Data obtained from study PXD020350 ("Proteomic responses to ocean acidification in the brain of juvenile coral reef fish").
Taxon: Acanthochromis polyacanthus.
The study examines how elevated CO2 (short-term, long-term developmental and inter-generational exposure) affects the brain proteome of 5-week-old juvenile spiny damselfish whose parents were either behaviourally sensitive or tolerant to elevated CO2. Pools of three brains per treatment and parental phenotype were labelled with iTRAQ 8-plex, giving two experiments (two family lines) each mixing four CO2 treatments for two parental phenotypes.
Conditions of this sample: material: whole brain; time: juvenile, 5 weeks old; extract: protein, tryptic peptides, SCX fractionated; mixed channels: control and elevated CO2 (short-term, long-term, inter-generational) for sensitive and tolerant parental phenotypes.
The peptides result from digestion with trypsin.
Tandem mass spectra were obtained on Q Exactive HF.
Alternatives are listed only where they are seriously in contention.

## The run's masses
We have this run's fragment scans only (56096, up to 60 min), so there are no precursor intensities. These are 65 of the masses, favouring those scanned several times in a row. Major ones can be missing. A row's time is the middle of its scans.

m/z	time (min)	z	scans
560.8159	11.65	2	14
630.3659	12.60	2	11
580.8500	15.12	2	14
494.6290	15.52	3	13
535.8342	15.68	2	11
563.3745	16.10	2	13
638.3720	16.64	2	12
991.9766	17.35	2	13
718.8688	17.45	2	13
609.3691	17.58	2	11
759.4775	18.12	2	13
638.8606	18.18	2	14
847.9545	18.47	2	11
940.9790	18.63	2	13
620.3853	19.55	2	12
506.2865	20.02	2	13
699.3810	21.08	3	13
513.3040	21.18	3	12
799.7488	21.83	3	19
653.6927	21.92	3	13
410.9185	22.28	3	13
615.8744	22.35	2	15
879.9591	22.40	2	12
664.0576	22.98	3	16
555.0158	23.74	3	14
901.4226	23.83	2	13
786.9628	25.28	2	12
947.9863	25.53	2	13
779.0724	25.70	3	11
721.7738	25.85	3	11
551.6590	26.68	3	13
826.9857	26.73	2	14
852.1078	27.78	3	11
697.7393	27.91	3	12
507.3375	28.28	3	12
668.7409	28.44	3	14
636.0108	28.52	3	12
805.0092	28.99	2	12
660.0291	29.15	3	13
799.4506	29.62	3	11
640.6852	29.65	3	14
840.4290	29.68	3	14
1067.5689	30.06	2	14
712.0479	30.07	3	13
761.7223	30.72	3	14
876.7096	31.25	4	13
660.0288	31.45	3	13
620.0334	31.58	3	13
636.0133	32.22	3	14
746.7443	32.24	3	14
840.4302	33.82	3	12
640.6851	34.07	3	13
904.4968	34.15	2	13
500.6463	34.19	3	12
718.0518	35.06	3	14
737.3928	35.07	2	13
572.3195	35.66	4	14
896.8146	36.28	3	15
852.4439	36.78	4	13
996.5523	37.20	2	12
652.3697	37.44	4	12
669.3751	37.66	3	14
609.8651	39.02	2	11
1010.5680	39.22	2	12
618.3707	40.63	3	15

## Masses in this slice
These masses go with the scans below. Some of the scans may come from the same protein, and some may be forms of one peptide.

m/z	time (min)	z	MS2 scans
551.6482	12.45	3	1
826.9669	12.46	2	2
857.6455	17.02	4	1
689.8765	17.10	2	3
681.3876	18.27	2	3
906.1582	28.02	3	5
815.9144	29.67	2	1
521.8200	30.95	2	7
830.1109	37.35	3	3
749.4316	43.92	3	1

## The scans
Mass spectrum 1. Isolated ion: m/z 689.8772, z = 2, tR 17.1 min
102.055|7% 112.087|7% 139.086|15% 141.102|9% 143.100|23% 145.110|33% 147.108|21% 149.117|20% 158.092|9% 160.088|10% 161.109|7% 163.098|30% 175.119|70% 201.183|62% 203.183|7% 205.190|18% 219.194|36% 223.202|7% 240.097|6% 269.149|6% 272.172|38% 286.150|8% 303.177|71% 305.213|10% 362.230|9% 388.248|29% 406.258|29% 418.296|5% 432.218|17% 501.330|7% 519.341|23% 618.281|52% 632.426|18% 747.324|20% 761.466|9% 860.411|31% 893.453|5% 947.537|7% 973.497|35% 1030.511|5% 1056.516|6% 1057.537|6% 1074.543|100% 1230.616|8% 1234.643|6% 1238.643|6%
What each peak is: 175.119 -> y1 +R | 303.177 -> y2 +Q | 432.218 -> y3 +E | 618.281 -> y5 +GE | 747.324 -> y6 +E | 860.411 -> y7 +L | 973.497 -> y8 +L | 406.258 -> b1 +(+304.21)-T | 519.341 -> b2 +L | 632.426 -> b3 +L | 761.466 -> b4 +E | 947.537 -> b6 +GE | 158.092 -> y1-NH3 | 286.150 -> y2-NH3 | 501.330 -> b2-H2O | 102.055 -> imm. E | 112.087 -> imm. R-NH3 | 305.213 -> intact tag
Candidate sequences: {"(+304.21)-TLLEGEEQR": 0.99}

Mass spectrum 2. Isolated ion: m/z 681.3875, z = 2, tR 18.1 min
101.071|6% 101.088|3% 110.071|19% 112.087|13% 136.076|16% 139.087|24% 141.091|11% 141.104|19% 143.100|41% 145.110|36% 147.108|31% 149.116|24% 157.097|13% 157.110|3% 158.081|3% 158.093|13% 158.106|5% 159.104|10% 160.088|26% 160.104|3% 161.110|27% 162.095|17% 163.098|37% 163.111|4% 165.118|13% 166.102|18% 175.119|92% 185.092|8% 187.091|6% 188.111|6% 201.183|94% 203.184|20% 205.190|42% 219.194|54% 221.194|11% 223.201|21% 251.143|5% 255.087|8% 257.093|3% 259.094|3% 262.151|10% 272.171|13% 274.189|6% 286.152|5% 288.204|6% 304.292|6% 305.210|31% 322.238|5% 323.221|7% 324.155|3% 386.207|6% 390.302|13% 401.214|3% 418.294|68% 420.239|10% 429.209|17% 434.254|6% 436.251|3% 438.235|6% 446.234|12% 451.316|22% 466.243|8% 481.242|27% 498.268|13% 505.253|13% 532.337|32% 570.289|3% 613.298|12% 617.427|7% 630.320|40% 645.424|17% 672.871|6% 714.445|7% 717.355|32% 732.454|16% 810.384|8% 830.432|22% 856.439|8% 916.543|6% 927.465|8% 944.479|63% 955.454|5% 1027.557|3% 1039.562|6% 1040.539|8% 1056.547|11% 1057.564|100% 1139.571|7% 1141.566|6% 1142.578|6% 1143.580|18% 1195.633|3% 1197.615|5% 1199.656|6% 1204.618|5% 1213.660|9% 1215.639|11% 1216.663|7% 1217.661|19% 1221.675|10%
What each peak is: 175.119 -> y1 +R | 262.151 -> y2 +S | 446.234 -> y4 +PS | 630.320 -> y6 +PS | 717.355 -> y7 +S | 830.432 -> y8 +L | 944.479 -> y9 +N | 418.294 -> b1 +(+304.21)-L | 532.337 -> b2 +N | 645.424 -> b3 +L | 732.454 -> b4 +S | 916.543 -> b6 +PS | 157.110 -> y1-H2O | 158.093 -> y1-NH3 | 429.209 -> y4-NH3 | 613.298 -> y6-NH3 | 927.465 -> y9-NH3 | 714.445 -> b4-H2O | 390.302 -> a1 | 617.427 -> a3 | 672.871 -> precursor-NH3++ | 112.087 -> imm. R-NH3 | 305.210 -> intact tag
Candidate sequences: {"(+304.21)-LNLSPSPSSR": 0.99}

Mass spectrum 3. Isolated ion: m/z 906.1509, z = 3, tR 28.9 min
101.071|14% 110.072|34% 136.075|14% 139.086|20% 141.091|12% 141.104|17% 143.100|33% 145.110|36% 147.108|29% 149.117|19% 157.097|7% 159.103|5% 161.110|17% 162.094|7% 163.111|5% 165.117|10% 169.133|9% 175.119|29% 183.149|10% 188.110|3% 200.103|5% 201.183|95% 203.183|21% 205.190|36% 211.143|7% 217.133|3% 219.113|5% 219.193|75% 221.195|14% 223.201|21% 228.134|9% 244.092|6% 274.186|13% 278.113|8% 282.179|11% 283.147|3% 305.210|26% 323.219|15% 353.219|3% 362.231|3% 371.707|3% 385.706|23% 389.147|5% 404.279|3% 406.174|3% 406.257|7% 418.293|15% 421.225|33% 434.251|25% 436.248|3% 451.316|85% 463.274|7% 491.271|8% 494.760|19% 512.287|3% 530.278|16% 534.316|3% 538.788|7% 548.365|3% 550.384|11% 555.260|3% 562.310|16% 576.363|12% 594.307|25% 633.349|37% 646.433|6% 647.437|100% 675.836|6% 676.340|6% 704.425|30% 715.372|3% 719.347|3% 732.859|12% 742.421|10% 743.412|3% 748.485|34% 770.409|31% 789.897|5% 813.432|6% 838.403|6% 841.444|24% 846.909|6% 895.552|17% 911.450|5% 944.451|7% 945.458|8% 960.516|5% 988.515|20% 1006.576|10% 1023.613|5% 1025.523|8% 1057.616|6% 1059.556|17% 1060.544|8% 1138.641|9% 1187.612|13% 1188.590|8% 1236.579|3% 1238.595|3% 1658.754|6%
What each peak is: no assignments
Candidate sequences: unassigned
Some peaks fit a peptide that may have been co-isolated: (+304.21)-EGAAHAFAQYNLDQFTPVK(+304.21), 3+, precursor 905.81. Ions: 451.316 -> y1 | 550.384 -> y2 | 562.310 -> b3 | 633.349 -> b4 | 647.437 -> y3 | 748.485 -> y4 | 770.409 -> b5 | 841.444 -> b6 | 895.552 -> y5 | 988.515 -> b7 | 1023.613 -> y6 | 1059.556 -> b8 | 1138.641 -> y7 | 1187.612 -> b9

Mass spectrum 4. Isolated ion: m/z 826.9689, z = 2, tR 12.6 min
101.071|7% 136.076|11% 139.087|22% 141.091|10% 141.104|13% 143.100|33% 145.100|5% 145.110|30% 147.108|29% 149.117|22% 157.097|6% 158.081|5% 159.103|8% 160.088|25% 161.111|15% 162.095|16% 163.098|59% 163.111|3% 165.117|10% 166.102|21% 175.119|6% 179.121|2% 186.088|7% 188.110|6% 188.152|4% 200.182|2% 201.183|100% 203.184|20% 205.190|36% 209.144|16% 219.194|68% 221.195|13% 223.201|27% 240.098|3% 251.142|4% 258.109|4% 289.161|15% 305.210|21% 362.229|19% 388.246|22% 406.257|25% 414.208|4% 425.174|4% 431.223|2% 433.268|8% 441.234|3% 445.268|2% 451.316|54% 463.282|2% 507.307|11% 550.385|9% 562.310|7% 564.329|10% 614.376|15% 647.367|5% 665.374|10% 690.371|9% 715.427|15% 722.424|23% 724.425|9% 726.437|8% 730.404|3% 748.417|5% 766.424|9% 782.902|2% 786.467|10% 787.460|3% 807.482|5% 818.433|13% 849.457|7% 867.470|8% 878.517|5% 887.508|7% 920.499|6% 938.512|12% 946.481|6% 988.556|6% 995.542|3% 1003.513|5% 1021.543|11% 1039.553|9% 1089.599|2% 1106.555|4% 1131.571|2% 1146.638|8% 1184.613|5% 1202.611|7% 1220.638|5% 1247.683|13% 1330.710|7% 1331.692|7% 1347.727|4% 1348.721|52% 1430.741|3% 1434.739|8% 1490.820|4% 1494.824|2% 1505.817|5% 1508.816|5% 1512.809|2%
What each peak is: 451.316 -> y1 +K(+304.21) | 614.376 -> y2 +Y | 715.427 -> y3 +T | 786.467 -> y4 +A | 887.508 -> y5 +T | 988.556 -> y6 +T | 1089.599 -> y7 +T | 1146.638 -> y8 +G | 1247.683 -> y9 +T | 406.257 -> b1 +(+304.21)-T | 507.307 -> b2 +T | 564.329 -> b3 +G | 665.374 -> b4 +T | 766.424 -> b5 +T | 867.470 -> b6 +T | 938.512 -> b7 +A | 1039.553 -> b8 +T | 1202.611 -> b9 +Y | 647.367 -> b4-H2O | 748.417 -> b5-H2O | 849.457 -> b6-H2O | 920.499 -> b7-H2O | 1021.543 -> b8-H2O | 1184.613 -> b9-H2O | 136.076 -> imm. Y | 305.210 -> intact tag
Candidate sequences: {"(+304.21)-TTGTTTATYK(+304.21)": 0.99}
Another precursor seems to contribute: (+304.21)-GAEQQQGQEASGQAEQVK(+304.21), 3+, precursor 827.77. Ions: 433.268 -> b2 | 550.385 -> y2 | 562.310 -> b3 | 690.371 -> b4 | 807.482 -> y4 | 818.433 -> b5 | 878.517 -> y5 | 946.481 -> b6 | 1003.513 -> b7 | 1131.571 -> b8

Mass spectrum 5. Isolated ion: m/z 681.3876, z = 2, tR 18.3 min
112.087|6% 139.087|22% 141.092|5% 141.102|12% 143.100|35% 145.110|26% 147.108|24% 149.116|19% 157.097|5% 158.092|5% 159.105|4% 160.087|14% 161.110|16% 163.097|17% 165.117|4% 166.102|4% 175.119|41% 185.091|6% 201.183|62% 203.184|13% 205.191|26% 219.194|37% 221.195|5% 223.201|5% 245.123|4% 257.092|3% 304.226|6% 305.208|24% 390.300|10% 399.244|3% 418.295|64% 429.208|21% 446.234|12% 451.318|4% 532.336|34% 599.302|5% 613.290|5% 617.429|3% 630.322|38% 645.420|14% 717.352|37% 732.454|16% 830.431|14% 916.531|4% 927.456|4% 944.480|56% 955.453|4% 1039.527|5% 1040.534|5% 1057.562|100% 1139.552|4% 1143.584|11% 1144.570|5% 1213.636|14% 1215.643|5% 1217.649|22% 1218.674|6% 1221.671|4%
The same precursor as scan 2 and at about the same time. Shared peaks include scan 2's b4, b6, y1, y4, y6, y7, y8 and y9.
What each peak is: 175.119 -> y1 +R | 446.234 -> y4 +PSS | 630.322 -> y6 +PS | 717.352 -> y7 +S | 830.431 -> y8 +L | 944.480 -> y9 +N | 418.295 -> b1 +(+304.21)-L | 532.336 -> b2 +N | 645.420 -> b3 +L | 732.454 -> b4 +S | 916.531 -> b6 +PS | 158.092 -> y1-NH3 | 245.123 -> y2-NH3 | 429.208 -> y4-NH3 | 613.290 -> y6-NH3 | 927.456 -> y9-NH3 | 390.300 -> a1 | 617.429 -> a3 | 112.087 -> imm. R-NH3
Candidate sequences: {"(+304.21)-LNLSPSPSSR": 0.99}

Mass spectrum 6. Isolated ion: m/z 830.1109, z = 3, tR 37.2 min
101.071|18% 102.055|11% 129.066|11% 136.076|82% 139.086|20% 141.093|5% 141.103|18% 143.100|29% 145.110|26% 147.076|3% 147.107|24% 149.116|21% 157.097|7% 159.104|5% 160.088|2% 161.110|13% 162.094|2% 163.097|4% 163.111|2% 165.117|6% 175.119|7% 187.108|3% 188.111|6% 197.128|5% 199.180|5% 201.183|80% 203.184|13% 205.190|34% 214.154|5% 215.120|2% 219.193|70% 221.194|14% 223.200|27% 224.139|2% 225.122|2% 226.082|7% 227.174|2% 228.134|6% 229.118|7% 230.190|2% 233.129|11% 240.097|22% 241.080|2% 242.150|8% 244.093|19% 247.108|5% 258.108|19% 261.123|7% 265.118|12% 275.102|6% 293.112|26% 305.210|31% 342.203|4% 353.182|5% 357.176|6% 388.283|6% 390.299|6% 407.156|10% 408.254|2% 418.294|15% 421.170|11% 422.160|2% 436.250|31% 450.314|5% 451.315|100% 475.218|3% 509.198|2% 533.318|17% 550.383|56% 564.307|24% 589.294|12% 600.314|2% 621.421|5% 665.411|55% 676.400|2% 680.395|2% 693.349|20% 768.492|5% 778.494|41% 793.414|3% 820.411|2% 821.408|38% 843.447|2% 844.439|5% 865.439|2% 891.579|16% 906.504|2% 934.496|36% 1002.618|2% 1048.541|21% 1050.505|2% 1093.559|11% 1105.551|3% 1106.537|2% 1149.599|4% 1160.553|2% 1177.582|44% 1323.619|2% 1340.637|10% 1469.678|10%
What each peak is: 451.315 -> y1 +K(+304.21) | 550.383 -> y2 +V | 665.411 -> y3 +D | 778.494 -> y4 +L | 891.579 -> y5 +L | 436.250 -> b1 +(+304.21)-M | 564.307 -> b2 +Q | 693.349 -> b3 +E | 821.408 -> b4 +Q | 934.496 -> b5 +L | 1048.541 -> b6 +N | 1177.582 -> b7 +E | 1340.637 -> b8 +Y | 1469.678 -> b9 +E | 1002.618 -> y6-NH3 | 1160.553 -> b7-NH3 | 1323.619 -> b8-NH3 | 408.254 -> a1 | 793.414 -> a4 | 199.180 -> int LL-CO | 214.154 -> int QL-CO | 226.082 -> int NE-H2O | 227.174 -> int LL | 228.134 -> int LN | 229.118 -> int LD | 240.097 -> int QE-H2O | 242.150 -> int QL | 244.093 -> int NE | 258.108 -> int QE | 265.118 -> int EY-CO | 275.102 -> int EY-H2O | 293.112 -> int EY | 342.203 -> int LLD | 357.176 -> int LNE | 407.156 -> int NEY | 421.170 -> int YEQ | 101.071 -> imm. Q | 102.055 -> imm. E | 136.076 -> imm. Y | 305.210 -> intact tag
Candidate sequences: {"(+304.21)-MQEQLNEYEQLLDVK(+304.21)": 0.99}

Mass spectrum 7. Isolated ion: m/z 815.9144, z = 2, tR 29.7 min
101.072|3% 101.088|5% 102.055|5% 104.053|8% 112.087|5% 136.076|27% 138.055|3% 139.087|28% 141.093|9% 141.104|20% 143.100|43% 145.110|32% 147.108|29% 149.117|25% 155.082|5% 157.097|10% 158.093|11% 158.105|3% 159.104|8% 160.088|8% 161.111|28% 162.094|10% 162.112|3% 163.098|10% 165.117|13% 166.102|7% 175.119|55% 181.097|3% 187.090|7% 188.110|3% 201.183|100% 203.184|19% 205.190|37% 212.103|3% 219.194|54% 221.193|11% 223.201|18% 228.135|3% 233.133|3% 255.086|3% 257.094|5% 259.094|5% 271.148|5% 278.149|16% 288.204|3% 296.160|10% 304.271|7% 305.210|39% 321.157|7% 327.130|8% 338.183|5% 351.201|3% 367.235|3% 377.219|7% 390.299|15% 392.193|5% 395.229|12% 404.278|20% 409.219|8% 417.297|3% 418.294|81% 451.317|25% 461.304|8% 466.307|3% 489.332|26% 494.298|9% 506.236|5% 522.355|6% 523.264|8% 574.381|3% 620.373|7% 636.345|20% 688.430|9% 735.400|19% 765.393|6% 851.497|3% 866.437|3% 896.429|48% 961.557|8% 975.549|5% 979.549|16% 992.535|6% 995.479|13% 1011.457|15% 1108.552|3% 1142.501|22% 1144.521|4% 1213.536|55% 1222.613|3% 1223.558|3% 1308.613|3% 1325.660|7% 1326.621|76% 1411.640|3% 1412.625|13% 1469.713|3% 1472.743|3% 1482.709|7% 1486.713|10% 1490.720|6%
What each peak is: 175.119 -> y1 +R | 338.183 -> y2 +Y | 409.219 -> y3 +A | 523.264 -> y4 +N | 636.345 -> y5 +I | 765.393 -> y6 +E | 896.429 -> y7 +M | 1011.457 -> y8 +D | 506.236 -> y8++ | 1142.501 -> y9 +M | 1213.536 -> y10 +A | 418.294 -> b1 +(+304.21)-L | 489.332 -> b2 +A | 620.373 -> b3 +M | 735.400 -> b4 +D | 866.437 -> b5 +M | 995.479 -> b6 +E | 1222.613 -> b8 +IN | 158.093 -> y1-NH3 | 321.157 -> y2-NH3 | 392.193 -> y3-NH3 | 390.299 -> a1 | 102.055 -> imm. E | 104.053 -> imm. M | 112.087 -> imm. R-NH3 | 136.076 -> imm. Y | 305.210 -> intact tag
Candidate sequences: {"(+304.21)-LAMDMEINAYR": 0.99}

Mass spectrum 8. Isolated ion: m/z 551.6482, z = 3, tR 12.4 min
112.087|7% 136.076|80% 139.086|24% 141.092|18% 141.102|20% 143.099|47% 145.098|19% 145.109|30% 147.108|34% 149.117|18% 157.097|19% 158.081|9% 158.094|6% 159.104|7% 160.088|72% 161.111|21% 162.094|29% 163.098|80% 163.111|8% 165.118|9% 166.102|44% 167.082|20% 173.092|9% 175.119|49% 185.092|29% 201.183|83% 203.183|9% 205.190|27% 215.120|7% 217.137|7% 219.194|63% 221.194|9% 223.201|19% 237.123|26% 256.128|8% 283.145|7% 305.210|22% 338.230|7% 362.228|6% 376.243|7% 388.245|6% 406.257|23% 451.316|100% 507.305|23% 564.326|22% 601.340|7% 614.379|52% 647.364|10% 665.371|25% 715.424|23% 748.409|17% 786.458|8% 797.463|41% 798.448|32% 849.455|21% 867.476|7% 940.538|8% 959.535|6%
The same neutral mass as scan 4, in a different charge state and at about the same time. The peaks in common include that scan's b2, b3, b4, b6, y1, y2, y3 and y4.
What each peak is: 451.316 -> y1 +K(+304.21) | 614.379 -> y2 +Y | 715.424 -> y3 +T | 786.458 -> y4 +A | 406.257 -> b1 +(+304.21)-T | 507.305 -> b2 +T | 564.326 -> b3 +G | 665.371 -> b4 +T | 867.476 -> b6 +TT | 647.364 -> b4-H2O | 748.409 -> b5-H2O | 849.455 -> b6-H2O | 136.076 -> imm. Y | 305.210 -> intact tag
Candidate sequences: {"(+304.21)-TTGTTTATYK(+304.21)": 0.99}

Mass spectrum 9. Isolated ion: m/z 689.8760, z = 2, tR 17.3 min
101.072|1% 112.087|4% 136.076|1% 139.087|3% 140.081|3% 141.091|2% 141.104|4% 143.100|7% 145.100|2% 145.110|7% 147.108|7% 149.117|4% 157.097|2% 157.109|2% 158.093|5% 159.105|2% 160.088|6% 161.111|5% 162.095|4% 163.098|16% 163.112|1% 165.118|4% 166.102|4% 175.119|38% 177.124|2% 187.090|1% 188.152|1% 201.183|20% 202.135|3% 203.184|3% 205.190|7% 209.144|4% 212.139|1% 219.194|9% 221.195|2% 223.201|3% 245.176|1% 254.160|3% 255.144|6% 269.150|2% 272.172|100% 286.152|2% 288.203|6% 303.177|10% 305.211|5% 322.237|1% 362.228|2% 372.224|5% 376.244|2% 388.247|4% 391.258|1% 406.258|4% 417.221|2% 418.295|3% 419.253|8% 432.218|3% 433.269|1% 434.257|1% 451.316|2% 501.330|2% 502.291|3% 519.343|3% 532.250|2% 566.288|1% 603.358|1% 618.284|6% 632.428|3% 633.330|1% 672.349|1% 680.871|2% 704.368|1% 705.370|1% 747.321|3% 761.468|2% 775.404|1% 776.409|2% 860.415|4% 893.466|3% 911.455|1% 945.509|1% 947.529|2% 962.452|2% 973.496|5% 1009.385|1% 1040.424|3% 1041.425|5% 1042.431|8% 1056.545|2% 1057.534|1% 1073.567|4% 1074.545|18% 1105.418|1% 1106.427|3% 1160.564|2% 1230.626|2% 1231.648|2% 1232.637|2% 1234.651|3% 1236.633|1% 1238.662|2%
The same precursor as scan 1 and at about the same time. The peaks in common include scan 1's b6, y1, y2, y3, y5, y6, y7 and y8.
What each peak is: 175.119 -> y1 +R | 303.177 -> y2 +Q | 432.218 -> y3 +E | 618.284 -> y5 +GE | 747.321 -> y6 +E | 860.415 -> y7 +L | 973.496 -> y8 +L | 406.258 -> b1 +(+304.21)-T | 519.343 -> b2 +L | 632.428 -> b3 +L | 761.468 -> b4 +E | 947.529 -> b6 +GE | 157.109 -> y1-H2O | 158.093 -> y1-NH3 | 286.152 -> y2-NH3 | 501.330 -> b2-H2O | 680.871 -> precursor-H2O++ | 101.072 -> imm. Q | 112.087 -> imm. R-NH3 | 305.211 -> intact tag
Candidate sequences: {"(+304.21)-TLLEGEEQR": 0.99}

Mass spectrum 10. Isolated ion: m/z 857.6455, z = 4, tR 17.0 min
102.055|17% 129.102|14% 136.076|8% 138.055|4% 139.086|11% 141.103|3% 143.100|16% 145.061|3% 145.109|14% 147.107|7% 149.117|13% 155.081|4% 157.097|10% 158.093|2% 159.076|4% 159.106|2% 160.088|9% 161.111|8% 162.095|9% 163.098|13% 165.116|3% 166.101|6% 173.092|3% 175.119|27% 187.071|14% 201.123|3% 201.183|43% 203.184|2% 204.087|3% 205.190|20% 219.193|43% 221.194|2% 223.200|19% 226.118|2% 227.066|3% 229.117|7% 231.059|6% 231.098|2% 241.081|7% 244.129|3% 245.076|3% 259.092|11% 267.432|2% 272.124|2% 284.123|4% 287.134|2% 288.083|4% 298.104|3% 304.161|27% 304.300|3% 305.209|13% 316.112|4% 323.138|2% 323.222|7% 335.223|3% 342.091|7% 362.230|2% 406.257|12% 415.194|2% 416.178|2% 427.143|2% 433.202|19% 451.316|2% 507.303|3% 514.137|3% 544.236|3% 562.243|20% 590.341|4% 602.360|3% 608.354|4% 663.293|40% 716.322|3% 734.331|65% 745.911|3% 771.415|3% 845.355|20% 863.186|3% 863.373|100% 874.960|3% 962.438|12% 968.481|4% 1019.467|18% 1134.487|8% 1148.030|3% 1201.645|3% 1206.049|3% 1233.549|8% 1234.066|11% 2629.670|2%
What each peak is: 175.119 -> y1 +R | 304.161 -> y2 +E | 433.202 -> y3 +E | 562.243 -> y4 +E | 663.293 -> y5 +T | 734.331 -> y6 +A | 863.373 -> y7 +E | 962.438 -> y8 +V | 1019.467 -> y9 +G | 1134.487 -> y10 +N(+0.98) | 406.257 -> b1 +(+304.21)-T | 507.303 -> b2 +T | 608.354 -> b3 +T | 771.415 -> b4 +Y | 602.360 -> b5++ +K(+304.21) | 745.911 -> b8++ +TGE | 874.960 -> b10++ +EE | 1233.549 -> b17++ | 158.093 -> y1-NH3 | 287.134 -> y2-NH3 | 415.194 -> y3-H2O | 416.178 -> y3-NH3 | 544.236 -> y4-H2O | 716.322 -> y6-H2O | 845.355 -> y7-H2O | 590.341 -> b3-H2O | 129.102 -> int GV-CO | 155.081 -> int AT-H2O | 157.097 -> int GV | 159.076 -> int TG | 173.092 -> int AT | 187.071 -> int GE | 201.123 -> int VE-CO | 227.066 -> int ED-H2O | 229.117 -> int VE | 231.059 -> int DD | 231.098 -> int TE | 241.081 -> int EE-H2O | 245.076 -> int ED | 259.092 -> int EE | 272.124 -> int N(+0.98)GV | 288.083 -> int DN(+0.98)G | 298.104 -> int GEE-H2O | 316.112 -> int GEE | 102.055 -> imm. E | 136.076 -> imm. Y | 305.209 -> intact tag
Candidate sequences: {"(+304.21)-TTTYK(+304.21)TGEEEGEEDDN(+0.98)GVEATEEER": 0.90}

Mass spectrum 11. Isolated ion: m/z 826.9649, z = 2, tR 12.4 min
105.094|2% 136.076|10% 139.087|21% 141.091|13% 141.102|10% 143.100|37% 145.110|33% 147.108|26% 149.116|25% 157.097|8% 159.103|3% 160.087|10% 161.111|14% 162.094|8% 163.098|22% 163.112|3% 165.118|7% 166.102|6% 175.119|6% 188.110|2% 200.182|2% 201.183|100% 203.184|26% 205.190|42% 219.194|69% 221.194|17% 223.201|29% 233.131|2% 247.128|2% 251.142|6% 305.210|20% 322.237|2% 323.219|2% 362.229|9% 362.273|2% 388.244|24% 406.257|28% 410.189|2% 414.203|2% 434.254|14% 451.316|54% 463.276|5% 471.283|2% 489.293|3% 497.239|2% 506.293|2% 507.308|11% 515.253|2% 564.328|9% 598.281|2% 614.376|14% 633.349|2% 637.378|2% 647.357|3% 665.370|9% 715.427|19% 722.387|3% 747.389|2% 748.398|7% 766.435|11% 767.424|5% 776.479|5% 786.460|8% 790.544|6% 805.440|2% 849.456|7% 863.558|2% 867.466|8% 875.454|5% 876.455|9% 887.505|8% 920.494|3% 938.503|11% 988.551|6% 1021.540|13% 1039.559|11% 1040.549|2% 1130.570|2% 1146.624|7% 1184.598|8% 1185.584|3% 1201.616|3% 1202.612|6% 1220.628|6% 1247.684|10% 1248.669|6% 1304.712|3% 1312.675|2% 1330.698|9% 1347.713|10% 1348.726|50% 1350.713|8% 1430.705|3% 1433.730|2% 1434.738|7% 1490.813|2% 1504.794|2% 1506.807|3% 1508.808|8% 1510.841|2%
The same neutral mass as scan 8, at another charge and at about the same time. The peaks in common include scan 8's b2, b3, b4, b6, y1, y2, y3 and y4.
What each peak is: 451.316 -> y1 +K(+304.21) | 614.376 -> y2 +Y | 715.427 -> y3 +T | 786.460 -> y4 +A | 887.505 -> y5 +T | 988.551 -> y6 +T | 1146.624 -> y8 +GT | 1247.684 -> y9 +T | 406.257 -> b1 +(+304.21)-T | 507.308 -> b2 +T | 564.328 -> b3 +G | 665.370 -> b4 +T | 867.466 -> b6 +TT | 938.503 -> b7 +A | 1039.559 -> b8 +T | 1202.612 -> b9 +Y | 489.293 -> b2-H2O | 647.357 -> b4-H2O | 748.398 -> b5-H2O | 849.456 -> b6-H2O | 920.494 -> b7-H2O | 1021.540 -> b8-H2O | 1184.598 -> b9-H2O | 637.378 -> a4 | 136.076 -> imm. Y | 305.210 -> intact tag
Candidate sequences: {"(+304.21)-TTGTTTATYK(+304.21)": 0.99}

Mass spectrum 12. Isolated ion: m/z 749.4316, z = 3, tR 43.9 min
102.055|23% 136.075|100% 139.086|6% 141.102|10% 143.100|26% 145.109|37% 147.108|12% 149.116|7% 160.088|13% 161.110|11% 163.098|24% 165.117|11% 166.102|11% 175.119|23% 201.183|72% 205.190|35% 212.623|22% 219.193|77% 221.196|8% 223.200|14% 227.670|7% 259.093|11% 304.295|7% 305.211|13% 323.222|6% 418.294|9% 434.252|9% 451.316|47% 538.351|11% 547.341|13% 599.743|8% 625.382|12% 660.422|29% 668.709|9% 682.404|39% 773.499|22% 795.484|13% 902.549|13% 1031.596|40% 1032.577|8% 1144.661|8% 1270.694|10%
What each peak is: 451.316 -> y1 +K(+304.21) | 538.351 -> y2 +S | 625.382 -> y3 +S | 682.404 -> y4 +G | 795.484 -> y5 +L | 434.252 -> b1 +(+304.21)-E | 547.341 -> b2 +L | 660.422 -> b3 +L | 773.499 -> b4 +L | 902.549 -> b5 +E | 1031.596 -> b6 +E | 1144.661 -> b7 +L | 259.093 -> int EE | 102.055 -> imm. E | 136.075 -> imm. Y | 305.211 -> intact tag
Candidate sequences: {"(+304.21)-ELLLEELGSYLGSSK(+304.21)": 0.99}

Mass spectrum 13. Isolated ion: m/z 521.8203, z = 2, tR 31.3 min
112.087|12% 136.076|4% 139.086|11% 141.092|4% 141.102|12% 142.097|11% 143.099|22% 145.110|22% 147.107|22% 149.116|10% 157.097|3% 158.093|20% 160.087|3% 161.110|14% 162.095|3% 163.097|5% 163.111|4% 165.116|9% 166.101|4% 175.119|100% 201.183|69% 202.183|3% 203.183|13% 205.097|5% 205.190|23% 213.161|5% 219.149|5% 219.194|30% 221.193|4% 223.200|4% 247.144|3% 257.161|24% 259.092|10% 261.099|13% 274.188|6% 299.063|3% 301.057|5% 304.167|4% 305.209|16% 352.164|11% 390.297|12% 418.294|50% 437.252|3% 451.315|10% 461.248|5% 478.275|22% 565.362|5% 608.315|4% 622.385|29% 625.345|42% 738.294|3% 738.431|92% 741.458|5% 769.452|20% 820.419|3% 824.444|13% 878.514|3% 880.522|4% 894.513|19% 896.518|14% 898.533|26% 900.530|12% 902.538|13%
What each peak is: no assignments
Candidate sequences: unknown

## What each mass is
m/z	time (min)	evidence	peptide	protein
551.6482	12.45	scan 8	(+304.21)-TTGTTTATYK(+304.21)	Lamin B1 (A0A3Q1GBL5)
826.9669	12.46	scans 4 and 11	(+304.21)-TTGTTTATYK(+304.21)	Lamin B1 (A0A3Q1GBL5)
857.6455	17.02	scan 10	(+304.21)-TTTYK(+304.21)TGEEEGEEDDN(+0.98)GVEATEEER	Lamin B1 (A0A3Q1GBL5)
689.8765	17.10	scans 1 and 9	(+304.21)-TLLEGEEQR	Lamin B1 (A0A3Q1GBL5)
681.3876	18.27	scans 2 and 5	(+304.21)-LNLSPSPSSR	Lamin B1 (A0A3Q1GBL5)
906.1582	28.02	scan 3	unknown	-
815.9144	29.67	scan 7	(+304.21)-LAMDMEINAYR	Lamin B1 (A0A3Q1GBL5)
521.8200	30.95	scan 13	unknown	-
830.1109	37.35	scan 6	(+304.21)-MQEQLNEYEQLLDVK(+304.21)	Lamin B1 (A0A3Q1GBL5)
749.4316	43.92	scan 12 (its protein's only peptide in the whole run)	(+304.21)-ELLLEELGSYLGSSK(+304.21)	S100 calcium binding protein S (A0A3Q1GI77) (rests on one peptide)

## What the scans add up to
- Scans 1, 2, 4, 5, 6, 7, 8, 9, 10 and 11: 6 peptides of Lamin B1 (A0A3Q1GBL5). These scans cover residues 352-396, 474-483 and 543-567 of its 580 residues.